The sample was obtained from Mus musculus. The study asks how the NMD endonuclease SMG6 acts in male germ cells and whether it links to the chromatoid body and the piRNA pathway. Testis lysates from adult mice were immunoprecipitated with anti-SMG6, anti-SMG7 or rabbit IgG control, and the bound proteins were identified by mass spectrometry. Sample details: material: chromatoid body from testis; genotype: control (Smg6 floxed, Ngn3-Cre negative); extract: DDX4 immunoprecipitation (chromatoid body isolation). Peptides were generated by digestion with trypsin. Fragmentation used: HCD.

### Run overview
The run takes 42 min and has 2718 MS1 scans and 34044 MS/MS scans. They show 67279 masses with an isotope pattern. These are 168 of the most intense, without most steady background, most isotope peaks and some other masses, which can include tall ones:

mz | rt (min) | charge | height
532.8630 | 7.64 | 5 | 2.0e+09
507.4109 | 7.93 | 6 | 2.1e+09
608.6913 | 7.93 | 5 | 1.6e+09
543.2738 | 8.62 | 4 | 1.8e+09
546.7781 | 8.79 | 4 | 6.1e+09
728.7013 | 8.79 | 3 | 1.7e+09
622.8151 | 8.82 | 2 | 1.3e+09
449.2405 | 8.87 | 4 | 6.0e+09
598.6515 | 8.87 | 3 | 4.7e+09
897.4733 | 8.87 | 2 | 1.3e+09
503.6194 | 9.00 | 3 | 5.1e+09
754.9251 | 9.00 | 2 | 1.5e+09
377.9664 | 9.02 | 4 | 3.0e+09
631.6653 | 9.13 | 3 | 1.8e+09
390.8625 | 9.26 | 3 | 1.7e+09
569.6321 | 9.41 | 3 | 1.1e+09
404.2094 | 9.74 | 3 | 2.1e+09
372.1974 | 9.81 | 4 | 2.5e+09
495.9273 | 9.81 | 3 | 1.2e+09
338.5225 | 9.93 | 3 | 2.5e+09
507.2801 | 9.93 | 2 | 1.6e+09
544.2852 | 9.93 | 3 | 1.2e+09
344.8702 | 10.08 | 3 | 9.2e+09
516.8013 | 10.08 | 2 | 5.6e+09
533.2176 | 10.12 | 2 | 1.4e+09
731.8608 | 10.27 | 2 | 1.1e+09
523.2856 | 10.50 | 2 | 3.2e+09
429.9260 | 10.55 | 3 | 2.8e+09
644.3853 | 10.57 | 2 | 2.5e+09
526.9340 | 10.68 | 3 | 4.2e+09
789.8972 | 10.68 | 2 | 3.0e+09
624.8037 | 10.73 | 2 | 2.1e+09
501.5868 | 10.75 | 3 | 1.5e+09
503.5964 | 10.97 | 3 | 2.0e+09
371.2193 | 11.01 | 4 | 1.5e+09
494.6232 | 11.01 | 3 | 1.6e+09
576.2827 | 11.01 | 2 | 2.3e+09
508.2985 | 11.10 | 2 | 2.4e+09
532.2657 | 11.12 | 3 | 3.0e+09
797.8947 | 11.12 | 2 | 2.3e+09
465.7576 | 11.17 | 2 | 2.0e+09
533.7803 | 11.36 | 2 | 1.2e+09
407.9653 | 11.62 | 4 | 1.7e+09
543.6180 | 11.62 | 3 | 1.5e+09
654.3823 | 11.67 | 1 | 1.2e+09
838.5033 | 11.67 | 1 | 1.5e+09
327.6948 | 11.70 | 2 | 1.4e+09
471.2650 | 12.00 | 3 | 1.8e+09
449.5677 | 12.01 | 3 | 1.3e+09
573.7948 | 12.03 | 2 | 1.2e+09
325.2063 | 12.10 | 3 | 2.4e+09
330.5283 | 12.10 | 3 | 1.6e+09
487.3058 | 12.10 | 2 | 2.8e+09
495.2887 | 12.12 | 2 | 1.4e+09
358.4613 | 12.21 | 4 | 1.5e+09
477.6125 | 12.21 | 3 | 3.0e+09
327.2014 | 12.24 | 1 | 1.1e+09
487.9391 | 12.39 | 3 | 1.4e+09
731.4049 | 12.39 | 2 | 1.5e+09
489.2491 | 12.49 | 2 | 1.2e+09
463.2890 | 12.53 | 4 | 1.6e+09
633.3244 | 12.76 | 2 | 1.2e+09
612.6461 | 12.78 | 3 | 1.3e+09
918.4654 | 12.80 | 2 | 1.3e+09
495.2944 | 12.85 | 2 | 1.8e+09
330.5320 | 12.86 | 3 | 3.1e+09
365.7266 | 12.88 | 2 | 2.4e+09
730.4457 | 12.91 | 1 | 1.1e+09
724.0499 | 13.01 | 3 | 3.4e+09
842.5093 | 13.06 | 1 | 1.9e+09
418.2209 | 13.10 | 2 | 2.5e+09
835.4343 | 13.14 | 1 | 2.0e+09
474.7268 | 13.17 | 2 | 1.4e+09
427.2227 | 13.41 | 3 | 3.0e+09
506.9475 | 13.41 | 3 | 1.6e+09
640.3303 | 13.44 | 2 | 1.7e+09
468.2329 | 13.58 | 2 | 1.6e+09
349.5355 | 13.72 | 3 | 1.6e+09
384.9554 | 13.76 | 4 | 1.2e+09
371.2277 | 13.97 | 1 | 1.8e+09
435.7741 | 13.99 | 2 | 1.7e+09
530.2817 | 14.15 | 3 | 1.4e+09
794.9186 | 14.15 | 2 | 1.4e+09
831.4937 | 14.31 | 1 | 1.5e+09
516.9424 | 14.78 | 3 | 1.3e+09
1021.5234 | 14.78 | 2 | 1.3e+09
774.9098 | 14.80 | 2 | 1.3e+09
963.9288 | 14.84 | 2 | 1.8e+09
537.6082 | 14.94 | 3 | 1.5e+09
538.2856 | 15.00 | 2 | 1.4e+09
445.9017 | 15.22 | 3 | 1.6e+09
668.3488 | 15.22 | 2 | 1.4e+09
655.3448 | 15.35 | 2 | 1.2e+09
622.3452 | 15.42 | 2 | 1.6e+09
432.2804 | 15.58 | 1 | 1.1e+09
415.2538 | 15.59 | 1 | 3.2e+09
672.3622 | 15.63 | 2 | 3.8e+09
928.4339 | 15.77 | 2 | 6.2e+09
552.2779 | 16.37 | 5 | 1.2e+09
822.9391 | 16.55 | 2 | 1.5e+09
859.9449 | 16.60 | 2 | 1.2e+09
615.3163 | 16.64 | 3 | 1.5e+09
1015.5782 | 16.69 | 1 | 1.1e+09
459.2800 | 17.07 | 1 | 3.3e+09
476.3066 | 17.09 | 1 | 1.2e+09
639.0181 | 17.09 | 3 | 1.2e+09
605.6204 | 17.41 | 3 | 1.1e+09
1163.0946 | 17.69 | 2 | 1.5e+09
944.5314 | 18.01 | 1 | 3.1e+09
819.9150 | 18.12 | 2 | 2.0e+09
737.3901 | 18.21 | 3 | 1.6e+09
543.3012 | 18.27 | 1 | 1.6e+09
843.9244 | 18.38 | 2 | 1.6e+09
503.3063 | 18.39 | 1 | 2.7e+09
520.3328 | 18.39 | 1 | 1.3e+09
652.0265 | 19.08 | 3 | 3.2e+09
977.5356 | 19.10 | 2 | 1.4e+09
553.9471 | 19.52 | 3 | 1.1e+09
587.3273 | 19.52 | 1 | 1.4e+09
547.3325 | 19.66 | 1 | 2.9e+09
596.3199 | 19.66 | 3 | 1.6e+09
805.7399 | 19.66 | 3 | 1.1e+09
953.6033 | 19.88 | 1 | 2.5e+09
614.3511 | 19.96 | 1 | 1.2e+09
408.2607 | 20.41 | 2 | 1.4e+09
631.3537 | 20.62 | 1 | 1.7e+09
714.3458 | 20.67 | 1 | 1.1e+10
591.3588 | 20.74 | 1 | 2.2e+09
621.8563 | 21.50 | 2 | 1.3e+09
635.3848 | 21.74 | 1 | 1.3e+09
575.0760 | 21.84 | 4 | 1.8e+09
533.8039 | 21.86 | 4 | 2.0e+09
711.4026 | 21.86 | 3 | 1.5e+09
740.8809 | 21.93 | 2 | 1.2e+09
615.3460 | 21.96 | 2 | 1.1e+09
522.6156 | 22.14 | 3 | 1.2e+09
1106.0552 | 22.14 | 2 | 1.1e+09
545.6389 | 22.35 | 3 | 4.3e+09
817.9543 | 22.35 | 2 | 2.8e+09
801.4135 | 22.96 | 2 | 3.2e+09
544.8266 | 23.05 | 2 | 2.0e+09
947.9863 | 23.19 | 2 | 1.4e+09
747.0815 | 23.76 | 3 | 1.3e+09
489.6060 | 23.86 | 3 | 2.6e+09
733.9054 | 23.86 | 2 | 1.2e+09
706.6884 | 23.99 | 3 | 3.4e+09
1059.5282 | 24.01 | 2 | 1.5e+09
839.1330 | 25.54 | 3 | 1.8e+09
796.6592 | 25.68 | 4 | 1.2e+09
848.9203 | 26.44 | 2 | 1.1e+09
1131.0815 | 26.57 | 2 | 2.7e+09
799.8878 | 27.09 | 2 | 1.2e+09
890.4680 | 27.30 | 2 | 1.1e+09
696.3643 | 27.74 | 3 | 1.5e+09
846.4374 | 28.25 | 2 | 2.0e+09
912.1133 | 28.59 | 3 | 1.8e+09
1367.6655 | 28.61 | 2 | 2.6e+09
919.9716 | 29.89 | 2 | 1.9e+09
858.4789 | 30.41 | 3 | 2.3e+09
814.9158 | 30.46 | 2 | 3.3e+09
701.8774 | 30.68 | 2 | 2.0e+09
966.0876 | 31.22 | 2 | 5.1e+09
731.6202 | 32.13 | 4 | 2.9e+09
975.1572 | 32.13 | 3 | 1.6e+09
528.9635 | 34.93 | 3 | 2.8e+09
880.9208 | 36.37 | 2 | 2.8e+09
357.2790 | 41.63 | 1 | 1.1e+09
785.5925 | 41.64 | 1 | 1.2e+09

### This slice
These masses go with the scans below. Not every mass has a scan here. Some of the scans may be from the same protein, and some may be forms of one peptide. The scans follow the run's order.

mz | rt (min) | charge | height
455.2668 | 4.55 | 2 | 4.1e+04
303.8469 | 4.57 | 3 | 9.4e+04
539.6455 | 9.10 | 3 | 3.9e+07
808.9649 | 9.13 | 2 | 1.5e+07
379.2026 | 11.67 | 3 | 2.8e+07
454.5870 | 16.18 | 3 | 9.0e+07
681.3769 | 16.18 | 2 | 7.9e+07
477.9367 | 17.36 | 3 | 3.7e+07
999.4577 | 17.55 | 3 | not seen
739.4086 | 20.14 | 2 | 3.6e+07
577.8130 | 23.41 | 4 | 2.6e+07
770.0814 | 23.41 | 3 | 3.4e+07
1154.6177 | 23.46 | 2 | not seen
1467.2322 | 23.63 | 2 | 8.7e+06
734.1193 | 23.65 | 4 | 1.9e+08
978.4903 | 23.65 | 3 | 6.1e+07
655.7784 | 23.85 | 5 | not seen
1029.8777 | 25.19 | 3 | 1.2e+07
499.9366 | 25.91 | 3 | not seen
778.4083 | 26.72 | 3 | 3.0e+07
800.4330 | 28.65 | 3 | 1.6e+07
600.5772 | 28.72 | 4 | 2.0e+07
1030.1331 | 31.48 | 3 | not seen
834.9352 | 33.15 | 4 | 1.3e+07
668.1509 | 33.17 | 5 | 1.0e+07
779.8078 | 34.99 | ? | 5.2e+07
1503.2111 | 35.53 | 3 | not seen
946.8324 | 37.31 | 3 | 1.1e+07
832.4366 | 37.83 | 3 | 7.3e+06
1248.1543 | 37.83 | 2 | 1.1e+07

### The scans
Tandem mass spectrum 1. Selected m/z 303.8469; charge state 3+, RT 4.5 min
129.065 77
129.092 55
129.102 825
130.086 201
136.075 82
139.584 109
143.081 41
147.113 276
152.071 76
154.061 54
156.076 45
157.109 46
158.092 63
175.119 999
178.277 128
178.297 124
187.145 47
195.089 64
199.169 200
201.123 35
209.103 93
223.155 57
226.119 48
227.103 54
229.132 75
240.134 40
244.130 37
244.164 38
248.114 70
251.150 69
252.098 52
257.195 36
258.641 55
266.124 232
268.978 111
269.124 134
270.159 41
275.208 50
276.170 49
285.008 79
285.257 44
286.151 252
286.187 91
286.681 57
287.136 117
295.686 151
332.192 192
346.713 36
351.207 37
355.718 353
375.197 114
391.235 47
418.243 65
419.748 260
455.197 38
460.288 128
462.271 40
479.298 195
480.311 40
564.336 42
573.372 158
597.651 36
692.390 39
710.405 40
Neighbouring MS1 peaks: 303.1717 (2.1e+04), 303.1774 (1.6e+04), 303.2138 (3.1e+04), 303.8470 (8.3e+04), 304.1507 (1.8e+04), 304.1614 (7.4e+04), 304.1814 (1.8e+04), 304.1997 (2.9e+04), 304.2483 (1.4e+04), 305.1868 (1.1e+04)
Proposed sequence: AGAHLKGGAK 99%
What each peak is:
147.11 y1
332.19 y4
460.29 y5
573.37 y6
355.72 y7++
391.24 y8++
419.75 y9++
129.07 b2
692.39 b8
129.10 y1-H2O
130.09 y1-NH3
201.12 y2-NH3
266.12 int GAH

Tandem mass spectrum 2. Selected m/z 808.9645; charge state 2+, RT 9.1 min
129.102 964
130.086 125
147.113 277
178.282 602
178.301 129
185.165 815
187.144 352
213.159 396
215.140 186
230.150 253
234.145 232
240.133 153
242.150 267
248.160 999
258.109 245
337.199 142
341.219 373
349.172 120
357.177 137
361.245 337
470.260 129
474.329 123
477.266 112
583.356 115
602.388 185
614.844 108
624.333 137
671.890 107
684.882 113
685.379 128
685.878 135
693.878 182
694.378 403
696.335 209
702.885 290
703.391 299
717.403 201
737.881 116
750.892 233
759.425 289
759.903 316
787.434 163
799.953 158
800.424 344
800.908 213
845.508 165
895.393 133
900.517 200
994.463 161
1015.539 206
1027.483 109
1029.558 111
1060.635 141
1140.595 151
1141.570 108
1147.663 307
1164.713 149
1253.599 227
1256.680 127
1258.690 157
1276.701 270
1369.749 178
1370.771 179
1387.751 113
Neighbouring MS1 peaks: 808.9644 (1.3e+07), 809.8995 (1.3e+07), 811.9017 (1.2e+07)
Proposed sequence: VLQESSKKDQLITK 99%
What each peak is:
147.11 y1
248.16 y2
361.25 y3
474.33 y4
602.39 y5
717.40 y6
845.51 y7
1060.64 y9
1147.66 y10
1276.70 y11
702.89 y12++
759.43 y13++
213.16 b2
341.22 b3
470.26 b4
900.52 b8
1015.54 b9
1256.68 b11
1369.75 b12
685.38 b12++
129.10 y1-H2O
130.09 y1-NH3
230.15 y2-H2O
1258.69 y11-H2O
1387.75 y12-NH3
693.88 y12-H2O++
694.38 y12-NH3++
185.17 a2
799.95 p-H2O++
187.14 int IT-CO
215.14 int IT
242.15 int LQ
258.11 int QE
357.18 int DQL
685.88 b12++ 13C
703.39 y12++ 13C

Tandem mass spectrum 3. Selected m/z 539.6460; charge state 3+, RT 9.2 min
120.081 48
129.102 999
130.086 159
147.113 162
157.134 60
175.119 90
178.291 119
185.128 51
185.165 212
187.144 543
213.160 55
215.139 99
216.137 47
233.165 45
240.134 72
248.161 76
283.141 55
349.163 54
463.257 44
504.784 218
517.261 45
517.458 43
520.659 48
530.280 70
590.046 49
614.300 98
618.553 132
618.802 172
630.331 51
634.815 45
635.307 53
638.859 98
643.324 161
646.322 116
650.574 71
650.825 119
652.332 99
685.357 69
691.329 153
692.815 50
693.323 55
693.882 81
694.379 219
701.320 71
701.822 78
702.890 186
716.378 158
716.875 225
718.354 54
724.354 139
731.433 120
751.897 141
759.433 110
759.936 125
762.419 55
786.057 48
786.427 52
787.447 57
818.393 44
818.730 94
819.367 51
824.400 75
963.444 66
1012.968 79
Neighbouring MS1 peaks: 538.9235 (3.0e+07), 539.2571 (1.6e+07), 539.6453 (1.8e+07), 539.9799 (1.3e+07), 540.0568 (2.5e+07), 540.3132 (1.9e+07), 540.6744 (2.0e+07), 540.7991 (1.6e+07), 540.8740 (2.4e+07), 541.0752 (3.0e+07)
The same neutral mass as scan 2, in a different charge state and at about the same time. Recurring here: scan 2's b2, y1, y2, y12++ and y13++.
Proposed sequence: VLQESSKKDQLITK 90%
What each peak is:
147.11 y1
248.16 y2
638.86 y11++
702.89 y12++
759.43 y13++
213.16 b2
129.10 y1-H2O
130.09 y1-NH3
693.88 y12-H2O++
694.38 y12-NH3++
185.17 a2
759.94 y13++ 13C

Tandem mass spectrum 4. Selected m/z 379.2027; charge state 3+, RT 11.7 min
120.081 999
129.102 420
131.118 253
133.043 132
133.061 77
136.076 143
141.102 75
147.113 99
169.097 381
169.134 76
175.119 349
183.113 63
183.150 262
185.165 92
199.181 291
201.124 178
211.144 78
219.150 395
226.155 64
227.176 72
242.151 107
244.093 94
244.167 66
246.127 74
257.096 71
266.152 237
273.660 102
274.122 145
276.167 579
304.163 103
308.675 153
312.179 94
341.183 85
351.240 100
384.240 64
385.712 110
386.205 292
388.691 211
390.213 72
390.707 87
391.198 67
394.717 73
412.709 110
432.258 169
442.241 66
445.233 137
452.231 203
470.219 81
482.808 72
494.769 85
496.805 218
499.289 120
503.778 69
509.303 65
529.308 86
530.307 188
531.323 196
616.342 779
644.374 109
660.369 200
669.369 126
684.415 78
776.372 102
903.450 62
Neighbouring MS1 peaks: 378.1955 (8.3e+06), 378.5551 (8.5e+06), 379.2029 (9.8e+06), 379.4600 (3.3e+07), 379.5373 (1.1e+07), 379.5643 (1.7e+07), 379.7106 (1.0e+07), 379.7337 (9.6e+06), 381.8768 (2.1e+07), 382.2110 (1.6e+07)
Proposed sequence: FVLC[+57.0215]PKDTR 99%
What each peak is:
175.12 y1
276.17 y2
391.20 y3
616.34 y5
308.68 y5++
776.37 y6
388.69 y6++
445.23 y7++
494.77 y8++
219.15 a2
341.18 int PKD
120.08 imm F
133.04 imm C(cam)

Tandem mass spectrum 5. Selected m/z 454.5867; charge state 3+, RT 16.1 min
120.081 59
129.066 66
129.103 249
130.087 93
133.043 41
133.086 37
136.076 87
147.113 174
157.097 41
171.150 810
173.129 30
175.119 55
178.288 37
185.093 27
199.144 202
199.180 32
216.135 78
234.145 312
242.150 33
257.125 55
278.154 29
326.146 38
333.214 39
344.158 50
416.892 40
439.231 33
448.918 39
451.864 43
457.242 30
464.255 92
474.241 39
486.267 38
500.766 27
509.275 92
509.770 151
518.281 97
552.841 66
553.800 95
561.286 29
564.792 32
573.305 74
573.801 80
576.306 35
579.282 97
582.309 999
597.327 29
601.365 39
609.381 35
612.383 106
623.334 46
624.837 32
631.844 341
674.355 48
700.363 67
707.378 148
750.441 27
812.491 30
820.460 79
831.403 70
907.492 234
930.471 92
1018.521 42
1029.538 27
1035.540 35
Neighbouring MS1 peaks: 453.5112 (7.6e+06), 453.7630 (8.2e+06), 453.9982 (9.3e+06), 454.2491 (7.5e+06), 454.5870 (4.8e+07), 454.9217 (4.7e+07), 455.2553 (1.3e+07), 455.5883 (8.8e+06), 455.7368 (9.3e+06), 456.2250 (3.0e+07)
Proposed sequence: VVGAQSLKDMVSK 99%
What each peak is:
147.11 y1
234.15 y2
333.21 y3
464.26 y4
579.28 y5
707.38 y6
820.46 y7
907.49 y8
518.28 y9++
553.80 y10++
582.31 y11++
631.84 y12++
199.14 b2
1029.54 b10
129.10 y1-H2O
130.09 y1-NH3
216.14 y2-H2O
1018.52 y9-NH3
509.28 y9-H2O++
509.77 y9-NH3++
573.31 y11-H2O++
573.80 y11-NH3++
623.33 y12-NH3++
171.15 a2
129.07 int GA
157.10 int VG
257.13 int GAQ
344.16 int GAQS
474.24 int KDMV

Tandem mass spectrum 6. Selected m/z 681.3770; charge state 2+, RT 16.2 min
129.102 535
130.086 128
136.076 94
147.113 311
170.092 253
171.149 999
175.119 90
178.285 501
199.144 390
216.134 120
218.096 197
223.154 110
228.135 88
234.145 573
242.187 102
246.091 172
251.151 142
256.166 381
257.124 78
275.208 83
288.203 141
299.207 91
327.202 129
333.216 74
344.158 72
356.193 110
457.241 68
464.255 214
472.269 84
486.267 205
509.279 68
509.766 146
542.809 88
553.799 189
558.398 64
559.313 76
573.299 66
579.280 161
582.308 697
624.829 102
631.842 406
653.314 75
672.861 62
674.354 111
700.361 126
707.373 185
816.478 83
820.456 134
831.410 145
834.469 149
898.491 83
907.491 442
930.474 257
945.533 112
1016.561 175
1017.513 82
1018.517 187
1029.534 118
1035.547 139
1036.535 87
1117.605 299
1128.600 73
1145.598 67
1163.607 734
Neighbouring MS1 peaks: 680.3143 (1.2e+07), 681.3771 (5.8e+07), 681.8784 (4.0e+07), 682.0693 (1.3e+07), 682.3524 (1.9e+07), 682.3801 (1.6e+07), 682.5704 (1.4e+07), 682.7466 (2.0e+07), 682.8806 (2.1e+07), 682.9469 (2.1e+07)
Same neutral mass as scan 5, in a different charge state and at about the same time. Shared peaks include that scan's y4, y5, y6, y7, y8, y10++, y11++ and y12++.
Proposed sequence: VVGAQSLKDMVSK 99%
What each peak is:
147.11 y1
234.15 y2
333.22 y3
464.26 y4
579.28 y5
707.37 y6
820.46 y7
907.49 y8
1035.55 y9
553.80 y10++
1163.61 y11
582.31 y11++
631.84 y12++
199.14 b2
256.17 b3
327.20 b4
898.49 b9
1029.53 b10
1128.60 b11
129.10 y1-H2O
130.09 y1-NH3
216.13 y2-H2O
1018.52 y9-NH3
509.28 y9-H2O++
509.77 y9-NH3++
1145.60 y11-H2O
573.30 y11-H2O++
171.15 a2
299.21 a4
672.86 p-NH3++
228.14 int VGA
242.19 int LK
257.12 int GAQ
344.16 int GAQS
356.19 int VGAQ

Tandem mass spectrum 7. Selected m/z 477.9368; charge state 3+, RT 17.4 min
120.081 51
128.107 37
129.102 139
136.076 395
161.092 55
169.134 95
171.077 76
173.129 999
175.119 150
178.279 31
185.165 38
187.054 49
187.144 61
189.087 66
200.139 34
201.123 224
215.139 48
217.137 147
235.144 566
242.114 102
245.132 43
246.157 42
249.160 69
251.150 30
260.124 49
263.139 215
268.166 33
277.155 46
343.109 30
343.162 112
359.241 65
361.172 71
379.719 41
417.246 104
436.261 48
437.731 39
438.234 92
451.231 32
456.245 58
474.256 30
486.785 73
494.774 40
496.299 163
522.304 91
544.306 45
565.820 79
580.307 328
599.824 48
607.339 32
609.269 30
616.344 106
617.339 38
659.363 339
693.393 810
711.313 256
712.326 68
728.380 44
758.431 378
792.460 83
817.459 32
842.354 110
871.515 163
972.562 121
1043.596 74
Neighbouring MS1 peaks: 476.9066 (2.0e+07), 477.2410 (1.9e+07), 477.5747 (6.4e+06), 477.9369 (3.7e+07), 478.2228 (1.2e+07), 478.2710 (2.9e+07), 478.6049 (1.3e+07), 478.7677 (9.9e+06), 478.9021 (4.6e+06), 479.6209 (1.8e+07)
Proposed sequence: TVTSATIVYHLAR 99%
What each peak is:
175.12 y1
246.16 y2
359.24 y3
496.30 y4
659.36 y5
758.43 y6
379.72 y6++
871.52 y7
436.26 y7++
972.56 y8
486.79 y8++
1043.60 y9
522.30 y9++
565.82 y10++
616.34 y11++
201.12 b2
607.34 y11-H2O++
173.13 a2
161.09 int TS-CO
171.08 int TS-H2O
187.14 int TI-CO
189.09 int TS
215.14 int TI
235.14 int VY-CO
242.11 int TSA-H2O
251.15 int HL
260.12 int TSA
263.14 int VY
361.17 int TSAT
136.08 imm Y

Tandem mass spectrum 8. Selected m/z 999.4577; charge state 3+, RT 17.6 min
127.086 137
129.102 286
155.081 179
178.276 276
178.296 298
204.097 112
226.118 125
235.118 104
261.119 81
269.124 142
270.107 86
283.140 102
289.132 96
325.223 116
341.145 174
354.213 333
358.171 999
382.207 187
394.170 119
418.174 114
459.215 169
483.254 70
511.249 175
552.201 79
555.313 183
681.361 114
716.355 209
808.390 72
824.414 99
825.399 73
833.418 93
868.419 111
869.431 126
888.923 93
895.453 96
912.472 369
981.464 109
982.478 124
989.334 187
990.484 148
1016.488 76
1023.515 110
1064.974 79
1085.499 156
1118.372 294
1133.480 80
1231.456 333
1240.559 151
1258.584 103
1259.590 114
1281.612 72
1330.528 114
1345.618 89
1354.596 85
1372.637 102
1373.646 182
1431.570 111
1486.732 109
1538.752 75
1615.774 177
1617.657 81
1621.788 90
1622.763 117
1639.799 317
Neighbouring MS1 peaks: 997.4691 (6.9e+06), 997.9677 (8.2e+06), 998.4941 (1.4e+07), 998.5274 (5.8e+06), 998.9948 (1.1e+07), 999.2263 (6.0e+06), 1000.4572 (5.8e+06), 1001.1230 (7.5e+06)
Proposed sequence: C[+57.0215]KEVTLHKDGPLGETVLEC[+57.0215]YNC[+57.0215]GC[+57.0215]R with an M+1 precursor 90%
What each peak is:
552.20 y4
989.33 y7
1118.37 y8
1231.46 y9
1330.53 y10
1431.57 y11
1617.66 y13
289.13 b2
418.17 b3
868.42 b7
833.42 b15++
1345.62 y23-NH3++
824.41 b15-H2O++

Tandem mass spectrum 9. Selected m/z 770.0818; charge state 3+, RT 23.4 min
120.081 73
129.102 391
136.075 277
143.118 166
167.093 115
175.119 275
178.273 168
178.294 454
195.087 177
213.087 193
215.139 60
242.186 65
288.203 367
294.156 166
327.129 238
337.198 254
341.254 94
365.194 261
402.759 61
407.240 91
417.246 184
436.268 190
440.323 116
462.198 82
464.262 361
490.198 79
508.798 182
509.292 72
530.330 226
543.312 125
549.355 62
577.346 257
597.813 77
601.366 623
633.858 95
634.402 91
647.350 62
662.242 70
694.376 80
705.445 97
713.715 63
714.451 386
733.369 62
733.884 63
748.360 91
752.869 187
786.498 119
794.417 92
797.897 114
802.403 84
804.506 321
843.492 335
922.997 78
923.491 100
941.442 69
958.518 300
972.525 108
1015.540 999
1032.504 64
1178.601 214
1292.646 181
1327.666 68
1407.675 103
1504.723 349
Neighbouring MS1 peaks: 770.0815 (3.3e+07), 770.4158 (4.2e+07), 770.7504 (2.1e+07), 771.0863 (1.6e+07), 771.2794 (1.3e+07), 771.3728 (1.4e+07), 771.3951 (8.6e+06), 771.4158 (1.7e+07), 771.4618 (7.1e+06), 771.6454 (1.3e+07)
Proposed sequence: GIGHVIKVPDNYGDEIAIELR 99%
What each peak is:
175.12 y1
288.20 y2
417.25 y3
530.33 y4
601.37 y5
714.45 y6
843.49 y7
958.52 y8
1015.54 y9
1178.60 y10
1292.65 y11
1407.68 y12
1504.72 y13
752.87 y13++
802.40 y14++
923.00 y16++
972.53 y17++
694.38 y18+++
365.19 b4
464.26 b5
577.35 b6
705.45 b7
804.51 b8
402.76 b8++
508.80 b10++
647.35 b12++
733.37 b14++
797.90 b15++
786.50 b8-H2O
143.12 a2
337.20 a4
436.27 a5
549.36 a6
167.09 int GH-CO
195.09 int GH
213.09 int PD
242.19 int IK
294.16 int GHV
327.13 int PDN
341.25 int VIK
407.24 int IGHV
440.32 int VIKV
662.24 int PDNYGD
136.08 imm Y

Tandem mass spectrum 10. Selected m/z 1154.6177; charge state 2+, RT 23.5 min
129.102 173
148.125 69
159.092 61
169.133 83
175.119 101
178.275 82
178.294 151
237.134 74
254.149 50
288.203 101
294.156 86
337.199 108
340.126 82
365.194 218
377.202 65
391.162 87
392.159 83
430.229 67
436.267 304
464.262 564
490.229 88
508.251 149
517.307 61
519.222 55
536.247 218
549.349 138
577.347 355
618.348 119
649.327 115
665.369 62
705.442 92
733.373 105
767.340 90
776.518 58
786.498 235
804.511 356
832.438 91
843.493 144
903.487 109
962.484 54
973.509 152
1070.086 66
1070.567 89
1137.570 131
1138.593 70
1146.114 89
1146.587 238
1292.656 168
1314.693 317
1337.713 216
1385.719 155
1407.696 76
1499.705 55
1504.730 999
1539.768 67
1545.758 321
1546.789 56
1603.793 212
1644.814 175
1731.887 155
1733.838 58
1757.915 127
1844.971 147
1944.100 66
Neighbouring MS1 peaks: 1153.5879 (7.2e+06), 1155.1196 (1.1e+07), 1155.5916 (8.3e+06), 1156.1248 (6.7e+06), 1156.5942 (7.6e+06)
Same neutral mass as scan 9, at another charge and at about the same time. Shared peaks include scan 9's b7, b8, b14++, y1, y2, y7, y11 and y13.
Proposed sequence: GIGHVIKVPDNYGDEIAIELR 99%
What each peak is:
175.12 y1
288.20 y2
843.49 y7
1292.66 y11
1504.73 y13
1603.79 y14
1731.89 y15
1844.97 y16
365.19 b4
464.26 b5
577.35 b6
705.44 b7
804.51 b8
733.37 b14++
786.50 b8-H2O
337.20 a4
436.27 a5
549.35 a6
776.52 a8
1146.11 p-NH3++
237.13 int HV
294.16 int GHV
Likely interfering peptide: QGNGPVLVC[+57.0215]APSNIAVDQLTEK (2+, m/z 1155.59): y3 377.20, y5 618.35, y7 832.44, y12 1314.69, y13 1385.72, y14 1545.76, y16 1757.92

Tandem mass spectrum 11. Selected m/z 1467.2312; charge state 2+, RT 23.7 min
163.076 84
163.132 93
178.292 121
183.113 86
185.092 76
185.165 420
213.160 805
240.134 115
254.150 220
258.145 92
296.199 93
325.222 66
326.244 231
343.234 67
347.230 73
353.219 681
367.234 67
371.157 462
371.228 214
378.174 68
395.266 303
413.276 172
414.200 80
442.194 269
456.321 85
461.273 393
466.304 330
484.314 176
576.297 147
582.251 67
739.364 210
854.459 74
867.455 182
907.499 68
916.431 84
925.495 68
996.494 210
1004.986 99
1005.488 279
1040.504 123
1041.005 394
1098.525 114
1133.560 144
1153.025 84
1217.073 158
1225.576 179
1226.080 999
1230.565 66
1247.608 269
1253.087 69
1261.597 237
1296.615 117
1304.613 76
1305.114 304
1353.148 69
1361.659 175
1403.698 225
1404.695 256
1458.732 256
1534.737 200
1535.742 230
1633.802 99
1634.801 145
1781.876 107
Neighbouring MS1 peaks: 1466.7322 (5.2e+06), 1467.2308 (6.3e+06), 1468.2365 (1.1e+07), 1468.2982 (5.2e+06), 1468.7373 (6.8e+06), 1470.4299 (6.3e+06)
Proposed sequence: VIISAPSADAPMFVMGVNHEKYDNSLK 99%
What each peak is:
347.23 y3
461.27 y4
576.30 y5
739.36 y6
867.46 y7
996.49 y8
1133.56 y9
1247.61 y10
1403.70 y12
1534.74 y13
1633.80 y14
1004.99 y17++
1040.50 y18++
1225.58 y22++
1304.61 y24++
213.16 b2
326.24 b3
413.28 b4
484.31 b5
854.46 b9
925.50 b10
1230.57 y10-NH3
1217.07 y22-NH3++
395.27 b4-H2O
466.30 b5-H2O
907.50 b10-H2O
185.17 a2
456.32 a5
1458.73 p-NH3++
185.09 int PS
240.13 int EK-H2O
258.15 int EK
371.16 int PSAD
442.19 int PSADA
1404.70 y12 13C
1535.74 y13 13C
1634.80 y14 13C

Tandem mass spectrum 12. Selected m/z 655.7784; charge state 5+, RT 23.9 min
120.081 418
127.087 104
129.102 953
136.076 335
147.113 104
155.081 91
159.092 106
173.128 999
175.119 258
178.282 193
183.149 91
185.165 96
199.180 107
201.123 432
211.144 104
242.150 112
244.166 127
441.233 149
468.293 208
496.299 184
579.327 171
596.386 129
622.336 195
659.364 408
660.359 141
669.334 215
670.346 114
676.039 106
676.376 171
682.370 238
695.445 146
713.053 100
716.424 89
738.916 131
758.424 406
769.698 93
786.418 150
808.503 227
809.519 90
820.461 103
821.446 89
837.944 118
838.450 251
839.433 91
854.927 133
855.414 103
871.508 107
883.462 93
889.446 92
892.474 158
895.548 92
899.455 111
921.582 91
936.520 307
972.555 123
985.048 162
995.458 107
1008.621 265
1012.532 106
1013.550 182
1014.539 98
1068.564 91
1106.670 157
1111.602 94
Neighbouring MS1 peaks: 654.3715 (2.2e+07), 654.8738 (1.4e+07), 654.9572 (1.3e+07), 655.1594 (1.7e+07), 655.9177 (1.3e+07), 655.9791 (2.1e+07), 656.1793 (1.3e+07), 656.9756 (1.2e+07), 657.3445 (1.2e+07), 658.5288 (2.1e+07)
Compared with scan 7, the neutral mass is about 1843.07 Da heavier. The peaks in common include that scan's b2, y1, y4, y5, y6, y7 and y8.
Proposed sequence: TVLQRPLSLIQGPPGTGKTVTSATIVYHLAR 90%
What each peak is:
175.12 y1
496.30 y4
659.36 y5
758.42 y6
871.51 y7
972.56 y8
936.52 y18++
985.05 y19++
1013.55 y20++
676.04 y20+++
201.12 b2
808.50 b7
1008.62 b9
173.13 a2
136.08 imm Y
676.38 y20+++ 13C

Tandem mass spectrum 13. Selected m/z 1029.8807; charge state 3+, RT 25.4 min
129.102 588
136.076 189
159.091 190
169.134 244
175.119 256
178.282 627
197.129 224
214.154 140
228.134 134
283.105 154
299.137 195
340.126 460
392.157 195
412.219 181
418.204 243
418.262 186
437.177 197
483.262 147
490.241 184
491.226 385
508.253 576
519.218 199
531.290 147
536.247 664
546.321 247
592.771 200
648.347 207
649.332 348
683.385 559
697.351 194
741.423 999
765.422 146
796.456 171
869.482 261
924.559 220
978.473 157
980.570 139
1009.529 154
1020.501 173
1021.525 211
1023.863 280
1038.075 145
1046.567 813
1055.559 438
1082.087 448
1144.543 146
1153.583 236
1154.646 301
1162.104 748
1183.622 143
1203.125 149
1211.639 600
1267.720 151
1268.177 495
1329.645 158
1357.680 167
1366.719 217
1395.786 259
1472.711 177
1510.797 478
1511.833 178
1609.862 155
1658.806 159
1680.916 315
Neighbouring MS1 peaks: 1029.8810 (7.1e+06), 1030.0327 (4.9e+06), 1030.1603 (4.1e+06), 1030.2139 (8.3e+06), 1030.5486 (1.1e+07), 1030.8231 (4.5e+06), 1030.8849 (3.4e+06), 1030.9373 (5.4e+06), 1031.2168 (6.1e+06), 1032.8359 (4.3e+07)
Proposed sequence: QGNGPVLVC[+57.0215]APSNIAVDQLTEKIHQTGLK 99%
What each peak is:
418.26 y4
546.32 y5
683.39 y6
796.46 y7
924.56 y8
1154.65 y10
1267.72 y11
1395.79 y12
1510.80 y13
1609.86 y14
1680.92 y15
1046.57 y19++
1082.09 y20++
1162.10 y21++
1211.64 y22++
1268.18 y23++
765.42 b8
1203.13 b23++
129.10 y1-H2O
1153.58 y21-NH3++
283.11 b3-NH3
340.13 b4-NH3
437.18 b5-NH3
536.25 b6-NH3
648.35 b7-H2O
649.33 b7-NH3
978.47 b10-H2O
1023.86 p-H2O+++
169.13 int PV-CO
197.13 int PV
228.13 int NI
412.22 int PSNI
Likely interfering peptide: QPC[+57.0215]ASQSSLKDINWDSSQWQPLIQDR (3+, m/z 1029.82): y1 175.12, y3 418.20, y6 741.42, y7 869.48, y8 1055.56, y9 1183.62, y11 1357.68, y12 1472.71

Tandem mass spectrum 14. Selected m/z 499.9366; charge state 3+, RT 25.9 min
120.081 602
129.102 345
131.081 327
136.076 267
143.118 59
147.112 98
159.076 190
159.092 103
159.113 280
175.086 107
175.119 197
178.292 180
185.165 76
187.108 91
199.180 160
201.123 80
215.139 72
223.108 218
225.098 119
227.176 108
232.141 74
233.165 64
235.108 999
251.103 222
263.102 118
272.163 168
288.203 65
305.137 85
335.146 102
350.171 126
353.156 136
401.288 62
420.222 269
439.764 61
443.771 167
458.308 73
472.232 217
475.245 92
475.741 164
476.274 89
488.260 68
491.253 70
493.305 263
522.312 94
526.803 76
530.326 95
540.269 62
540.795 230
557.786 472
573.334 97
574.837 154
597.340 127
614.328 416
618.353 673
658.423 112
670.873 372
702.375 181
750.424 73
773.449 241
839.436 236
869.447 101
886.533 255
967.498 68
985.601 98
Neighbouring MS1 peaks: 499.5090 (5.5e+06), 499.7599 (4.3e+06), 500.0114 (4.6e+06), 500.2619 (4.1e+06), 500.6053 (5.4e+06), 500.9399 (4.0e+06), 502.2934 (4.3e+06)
Proposed sequence: DFSYVIDKELLR 99%
What each peak is:
175.12 y1
288.20 y2
401.29 y3
530.33 y4
658.42 y5
773.45 y6
886.53 y7
443.77 y7++
985.60 y8
493.31 y8++
574.84 y9++
618.35 y10++
263.10 b2
235.11 a2
350.17 int SYV
120.08 imm F
136.08 imm Y
Likely interfering peptide: SALLFQHEDLIGR (3+, m/z 500.27): b2 159.08, y2 232.14, y4 458.31, y5 573.33, y6 702.38, y7 839.44, y8 967.50

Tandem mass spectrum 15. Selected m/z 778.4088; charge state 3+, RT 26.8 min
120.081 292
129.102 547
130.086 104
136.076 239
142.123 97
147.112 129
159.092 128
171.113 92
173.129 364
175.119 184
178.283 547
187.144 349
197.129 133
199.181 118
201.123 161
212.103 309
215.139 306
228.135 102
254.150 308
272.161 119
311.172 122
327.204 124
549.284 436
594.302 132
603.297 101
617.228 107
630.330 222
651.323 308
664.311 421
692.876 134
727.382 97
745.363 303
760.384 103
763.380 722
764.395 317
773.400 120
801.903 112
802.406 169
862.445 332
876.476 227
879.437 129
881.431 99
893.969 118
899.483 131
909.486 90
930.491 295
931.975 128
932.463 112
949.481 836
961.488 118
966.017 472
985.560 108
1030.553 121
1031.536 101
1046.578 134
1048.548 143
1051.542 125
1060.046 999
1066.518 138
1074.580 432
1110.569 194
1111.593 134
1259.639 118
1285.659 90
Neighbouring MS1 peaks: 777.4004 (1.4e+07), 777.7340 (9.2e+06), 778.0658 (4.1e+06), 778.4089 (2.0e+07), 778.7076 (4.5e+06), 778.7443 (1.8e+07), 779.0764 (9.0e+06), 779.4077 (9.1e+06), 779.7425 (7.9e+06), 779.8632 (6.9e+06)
Proposed sequence: LTGMAFRVPTPNVSVVDLTC[+57.0215]R 99%
What each peak is:
175.12 y1
549.28 y4
664.31 y5
763.38 y6
862.45 y7
949.48 y8
1048.55 y9
1259.64 y11
630.33 y11++
930.49 y16++
966.02 y17++
1031.54 y18++
1060.05 y19++
1110.57 y20++
215.14 b2
272.16 b3
876.48 b8
1074.58 b10
692.88 b13++
745.36 y6-H2O
932.46 y8-NH3
1051.54 y19-NH3++
197.13 b2-H2O
254.15 b3-H2O
603.30 b6-H2O
760.38 b7-NH3
727.38 b14-H2O++
187.14 a2
1046.58 a10
212.10 int PN
311.17 int PNV
120.08 imm F

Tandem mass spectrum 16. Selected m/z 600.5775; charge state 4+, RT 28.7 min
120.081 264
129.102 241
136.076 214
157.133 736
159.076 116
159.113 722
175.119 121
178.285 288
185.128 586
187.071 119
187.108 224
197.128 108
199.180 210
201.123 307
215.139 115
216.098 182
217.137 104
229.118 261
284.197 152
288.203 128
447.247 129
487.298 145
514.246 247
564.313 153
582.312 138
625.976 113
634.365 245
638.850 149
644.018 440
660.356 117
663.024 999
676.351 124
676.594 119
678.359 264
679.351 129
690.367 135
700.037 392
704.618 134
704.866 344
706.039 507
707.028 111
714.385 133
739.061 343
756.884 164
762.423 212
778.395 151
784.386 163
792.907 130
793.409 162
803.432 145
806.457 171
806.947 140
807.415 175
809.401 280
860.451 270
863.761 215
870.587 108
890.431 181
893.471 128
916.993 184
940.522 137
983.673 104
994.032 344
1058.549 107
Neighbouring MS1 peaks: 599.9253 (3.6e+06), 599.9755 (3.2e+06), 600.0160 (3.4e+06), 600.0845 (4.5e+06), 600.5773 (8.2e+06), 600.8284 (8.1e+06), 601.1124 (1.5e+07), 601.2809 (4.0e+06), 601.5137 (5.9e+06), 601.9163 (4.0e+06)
Proposed sequence: ALVEGPLNNLRESLMQFSKPR 99%
What each peak is:
175.12 y1
487.30 y4
634.37 y5
762.42 y6
893.47 y7
803.43 y13++
860.45 y14++
916.99 y15++
644.02 y16+++
994.03 y17++
663.02 y17+++
1058.55 y18++
706.04 y18+++
739.06 y19+++
185.13 b2
284.20 b3
157.13 a2
159.08 int EG-CO
187.07 int EG
201.12 int SL
229.12 int VE
120.08 imm F

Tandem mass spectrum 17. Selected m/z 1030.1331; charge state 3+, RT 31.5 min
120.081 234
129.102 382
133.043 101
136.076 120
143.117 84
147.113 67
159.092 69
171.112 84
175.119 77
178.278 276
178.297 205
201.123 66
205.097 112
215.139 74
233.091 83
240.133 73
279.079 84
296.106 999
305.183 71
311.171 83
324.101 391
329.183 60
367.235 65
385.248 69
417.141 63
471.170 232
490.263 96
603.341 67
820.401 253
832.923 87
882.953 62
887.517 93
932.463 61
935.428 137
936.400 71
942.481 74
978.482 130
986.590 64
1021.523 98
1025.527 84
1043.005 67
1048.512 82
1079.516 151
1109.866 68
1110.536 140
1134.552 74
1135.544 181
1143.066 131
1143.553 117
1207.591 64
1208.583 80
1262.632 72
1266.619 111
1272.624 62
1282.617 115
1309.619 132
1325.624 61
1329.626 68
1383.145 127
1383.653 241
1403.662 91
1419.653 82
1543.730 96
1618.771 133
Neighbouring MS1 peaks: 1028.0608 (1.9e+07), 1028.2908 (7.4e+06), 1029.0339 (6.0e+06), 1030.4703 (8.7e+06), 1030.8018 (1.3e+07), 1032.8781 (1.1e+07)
Proposed sequence: C[+57.0215]YFSDMTVEGGGLKNFFSLDGC[+57.0215]LANSAK 99%
What each peak is:
147.11 y1
305.18 y3
490.26 y5
603.34 y6
820.40 y8
935.43 y9
1048.51 y10
1135.54 y11
1282.62 y12
1543.73 y14
978.48 y19++
1043.01 y20++
1143.07 y22++
1208.58 y23++
1309.62 y25++
1383.15 y26++
324.10 b2
471.17 b3
129.10 y1-H2O
201.12 y2-NH3
1134.55 y22-NH3++
133.04 a1
296.11 a2
143.12 int GL-CO
171.11 int GL
120.08 imm F
136.08 imm Y
1383.65 y26++ 13C

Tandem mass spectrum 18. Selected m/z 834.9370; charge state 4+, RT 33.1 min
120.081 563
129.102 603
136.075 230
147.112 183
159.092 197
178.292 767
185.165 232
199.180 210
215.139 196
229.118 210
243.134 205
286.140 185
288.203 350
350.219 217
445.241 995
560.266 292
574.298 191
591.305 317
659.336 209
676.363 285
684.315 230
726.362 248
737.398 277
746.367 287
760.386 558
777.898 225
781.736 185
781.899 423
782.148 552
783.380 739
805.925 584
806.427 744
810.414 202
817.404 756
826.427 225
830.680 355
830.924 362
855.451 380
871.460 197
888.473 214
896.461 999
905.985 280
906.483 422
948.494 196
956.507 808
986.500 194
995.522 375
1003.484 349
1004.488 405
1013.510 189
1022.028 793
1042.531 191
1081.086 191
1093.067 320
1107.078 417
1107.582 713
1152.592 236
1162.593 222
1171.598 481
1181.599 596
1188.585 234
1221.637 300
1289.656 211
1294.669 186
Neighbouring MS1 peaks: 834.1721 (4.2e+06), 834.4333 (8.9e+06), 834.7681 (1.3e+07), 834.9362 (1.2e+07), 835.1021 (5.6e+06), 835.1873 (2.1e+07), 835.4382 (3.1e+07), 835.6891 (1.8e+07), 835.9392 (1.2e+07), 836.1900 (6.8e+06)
Proposed sequence: VIHDNFGIVEGLMTTVHAITATQKTVDGPSGK 99%
What each peak is:
147.11 y1
445.24 y5
560.27 y6
659.34 y7
760.39 y8
888.47 y9
1289.66 y13
737.40 y15++
805.93 y16++
855.45 y17++
905.99 y18++
956.51 y19++
1022.03 y20++
1107.08 y22++
1171.60 y23++
781.90 y30++++
350.22 b3
726.36 b6
783.38 b7
896.46 b8
995.52 b9
1181.60 b11
591.31 b11++
1294.67 b12
129.10 y1-H2O
871.46 y9-NH3
1013.51 y20-NH3++
1162.59 y23-H2O++
1152.59 b22-NH3++
185.17 a2
830.68 p-NH3++++
215.14 int IT
229.12 int VE
286.14 int VEG
120.08 imm F
782.15 y30++++ 13C
806.43 y16++ 13C
830.92 p-NH3++++ 13C
906.48 y18++ 13C
1107.58 y22++ 13C

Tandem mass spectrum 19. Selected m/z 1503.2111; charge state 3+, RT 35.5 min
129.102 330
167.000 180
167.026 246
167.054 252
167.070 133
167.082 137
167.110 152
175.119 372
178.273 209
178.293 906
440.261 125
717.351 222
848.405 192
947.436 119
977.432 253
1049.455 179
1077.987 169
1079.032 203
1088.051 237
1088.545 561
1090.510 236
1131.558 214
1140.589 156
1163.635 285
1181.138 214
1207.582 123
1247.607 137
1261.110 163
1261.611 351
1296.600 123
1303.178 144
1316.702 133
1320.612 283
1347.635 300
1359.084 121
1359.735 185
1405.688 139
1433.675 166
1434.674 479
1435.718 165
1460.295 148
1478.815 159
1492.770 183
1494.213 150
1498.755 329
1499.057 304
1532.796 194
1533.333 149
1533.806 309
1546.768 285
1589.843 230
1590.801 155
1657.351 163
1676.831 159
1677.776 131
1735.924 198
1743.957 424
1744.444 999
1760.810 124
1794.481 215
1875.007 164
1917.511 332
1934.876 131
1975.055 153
Proposed sequence: unknown

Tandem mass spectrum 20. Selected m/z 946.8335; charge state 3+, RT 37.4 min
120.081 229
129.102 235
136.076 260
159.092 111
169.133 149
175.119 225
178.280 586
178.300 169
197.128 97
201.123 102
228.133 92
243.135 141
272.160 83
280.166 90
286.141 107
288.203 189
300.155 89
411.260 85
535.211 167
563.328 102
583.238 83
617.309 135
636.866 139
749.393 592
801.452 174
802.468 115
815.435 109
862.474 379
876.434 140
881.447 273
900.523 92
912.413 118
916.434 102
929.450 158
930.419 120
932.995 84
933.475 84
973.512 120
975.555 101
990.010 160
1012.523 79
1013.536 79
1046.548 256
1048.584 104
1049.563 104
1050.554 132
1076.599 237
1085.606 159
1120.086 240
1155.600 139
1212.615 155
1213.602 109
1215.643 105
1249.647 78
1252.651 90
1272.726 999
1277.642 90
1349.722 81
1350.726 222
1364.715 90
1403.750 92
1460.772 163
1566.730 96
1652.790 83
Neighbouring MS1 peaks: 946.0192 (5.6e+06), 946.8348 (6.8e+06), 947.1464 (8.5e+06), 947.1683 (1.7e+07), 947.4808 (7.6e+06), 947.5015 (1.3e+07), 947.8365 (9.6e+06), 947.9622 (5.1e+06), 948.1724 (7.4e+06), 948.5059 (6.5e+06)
Proposed sequence: GTGKWTAISALEYGMPVTLIGEAVFAR 90%
What each peak is:
175.12 y1
563.33 y5
749.39 y7
862.47 y8
975.56 y9
1076.60 y10
1272.73 y12
636.87 y12++
1403.75 y13
1460.77 y14
1012.52 y19++
815.44 b8
973.51 b10
1215.64 b12
272.16 int AIS
300.16 int IGE
411.26 int PVTL
120.08 imm F
136.08 imm Y
159.09 imm W

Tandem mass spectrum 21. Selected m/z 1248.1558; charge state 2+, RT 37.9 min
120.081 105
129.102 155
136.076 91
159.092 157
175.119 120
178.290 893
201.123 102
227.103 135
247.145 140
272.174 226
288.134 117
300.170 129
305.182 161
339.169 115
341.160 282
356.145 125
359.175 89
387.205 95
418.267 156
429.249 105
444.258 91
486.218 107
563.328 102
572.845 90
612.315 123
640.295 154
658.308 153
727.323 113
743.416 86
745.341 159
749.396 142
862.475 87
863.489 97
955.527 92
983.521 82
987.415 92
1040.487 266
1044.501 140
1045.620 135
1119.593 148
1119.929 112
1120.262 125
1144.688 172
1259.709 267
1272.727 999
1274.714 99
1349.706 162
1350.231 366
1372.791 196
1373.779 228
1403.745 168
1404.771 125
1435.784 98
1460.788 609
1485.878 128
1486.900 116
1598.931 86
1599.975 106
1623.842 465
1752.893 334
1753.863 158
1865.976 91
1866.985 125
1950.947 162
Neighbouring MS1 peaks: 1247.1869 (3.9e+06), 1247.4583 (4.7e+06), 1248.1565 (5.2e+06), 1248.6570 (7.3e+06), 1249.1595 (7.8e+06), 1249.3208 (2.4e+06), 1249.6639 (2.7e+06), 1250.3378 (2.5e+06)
Against scan 20, this peptide measures about 343.18 Da lighter. Recurring here: that scan's y1, y5, y7, y8, y12, y13 and y14.
Proposed sequence: WTAISALEYGMPVTLIGEAVFAR 99%
What each peak is:
175.12 y1
563.33 y5
749.40 y7
862.48 y8
1272.73 y12
1403.75 y13
1460.79 y14
1623.84 y15
1752.89 y16
1865.98 y17
288.13 b2
359.18 b3
743.42 b7
341.16 b3-H2O
612.32 b6-H2O
120.08 imm F
136.08 imm Y
159.09 imm W
1866.99 y17 13C

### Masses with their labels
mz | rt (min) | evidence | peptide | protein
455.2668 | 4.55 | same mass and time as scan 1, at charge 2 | AGAHLKGGAK | Gapdh
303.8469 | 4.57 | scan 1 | AGAHLKGGAK | Gapdh
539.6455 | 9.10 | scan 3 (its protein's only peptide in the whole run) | VLQESSKKDQLITK | Spata24 (or a close relative) (rests on one peptide)
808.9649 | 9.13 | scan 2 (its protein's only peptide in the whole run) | VLQESSKKDQLITK | Spata24 (or a close relative) (rests on one peptide)
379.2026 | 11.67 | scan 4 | FVLC[+57.0215]PKDTR | Lypd11
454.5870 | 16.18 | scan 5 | VVGAQSLKDMVSK | Pgd
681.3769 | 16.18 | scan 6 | VVGAQSLKDMVSK | Pgd
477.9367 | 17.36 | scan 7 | TVTSATIVYHLAR | Upf1
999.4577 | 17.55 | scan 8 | C[+57.0215]KEVTLHKDGPLGETVLEC[+57.0215]YNC[+57.0215]GC[+57.0215]R with an M+1 precursor | Upf1
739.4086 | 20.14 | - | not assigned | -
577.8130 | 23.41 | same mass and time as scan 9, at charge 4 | GIGHVIKVPDNYGDEIAIELR | Upf1
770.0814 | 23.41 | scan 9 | GIGHVIKVPDNYGDEIAIELR | Upf1
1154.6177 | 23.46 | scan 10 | GIGHVIKVPDNYGDEIAIELR | Upf1
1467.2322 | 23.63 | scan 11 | VIISAPSADAPMFVMGVNHEKYDNSLK | Gapdh
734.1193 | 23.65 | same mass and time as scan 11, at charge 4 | VIISAPSADAPMFVMGVNHEKYDNSLK | Gapdh
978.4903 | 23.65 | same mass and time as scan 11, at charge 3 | VIISAPSADAPMFVMGVNHEKYDNSLK | Gapdh
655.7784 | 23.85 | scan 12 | TVLQRPLSLIQGPPGTGKTVTSATIVYHLAR | Upf1
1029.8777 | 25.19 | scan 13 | QGNGPVLVC[+57.0215]APSNIAVDQLTEKIHQTGLK | Upf1
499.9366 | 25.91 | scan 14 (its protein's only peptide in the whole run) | DFSYVIDKELLR | Catspere (or a close relative) (rests on one peptide)
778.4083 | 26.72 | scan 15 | LTGMAFRVPTPNVSVVDLTC[+57.0215]R | Gapdh (or a close relative)
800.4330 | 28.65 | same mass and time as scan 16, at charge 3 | ALVEGPLNNLRESLMQFSKPR | Upf1
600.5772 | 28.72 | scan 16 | ALVEGPLNNLRESLMQFSKPR | Upf1
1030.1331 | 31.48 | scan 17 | C[+57.0215]YFSDMTVEGGGLKNFFSLDGC[+57.0215]LANSAK | Lypd11
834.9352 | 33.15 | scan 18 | VIHDNFGIVEGLMTTVHAITATQKTVDGPSGK | Gapdh
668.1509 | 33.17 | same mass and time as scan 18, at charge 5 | VIHDNFGIVEGLMTTVHAITATQKTVDGPSGK | Gapdh
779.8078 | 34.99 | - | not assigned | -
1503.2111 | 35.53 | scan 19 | not assigned | -
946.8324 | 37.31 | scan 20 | GTGKWTAISALEYGMPVTLIGEAVFAR | Pgd
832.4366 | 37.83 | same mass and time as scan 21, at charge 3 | WTAISALEYGMPVTLIGEAVFAR | Pgd
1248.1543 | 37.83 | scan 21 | WTAISALEYGMPVTLIGEAVFAR | Pgd

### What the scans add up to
- Scans 1, 11, 15 and 18: 4 peptides of Glyceraldehyde-3-phosphate dehydrogenase (Gapdh, P16858). These scans cover residues 106-115, 117-143, 161-192 and 226-246 of its 333 residues. 1 of the peptides could also come from a close relative.
- Scans 4 and 17: 2 peptides of Ly6/PLAUR domain containing 11 (Lypd11, Q8CFJ5). These scans cover residues 104-140 of its 196 residues.
- Scans 5, 6, 20 and 21: 3 peptides of 6-phosphogluconate dehydrogenase, decarboxylating (Pgd, Q9DCD0). These scans cover residues 52-64 and 262-288 of its 483 residues.
- Scans 7, 8, 9, 10, 12, 13 and 16: 6 peptides of Regulator of nonsense transcripts 1 (Upf1, Q9EPU0). These scans cover residues 160-184, 382-402, 487-546 and 903-923 of its 1124 residues.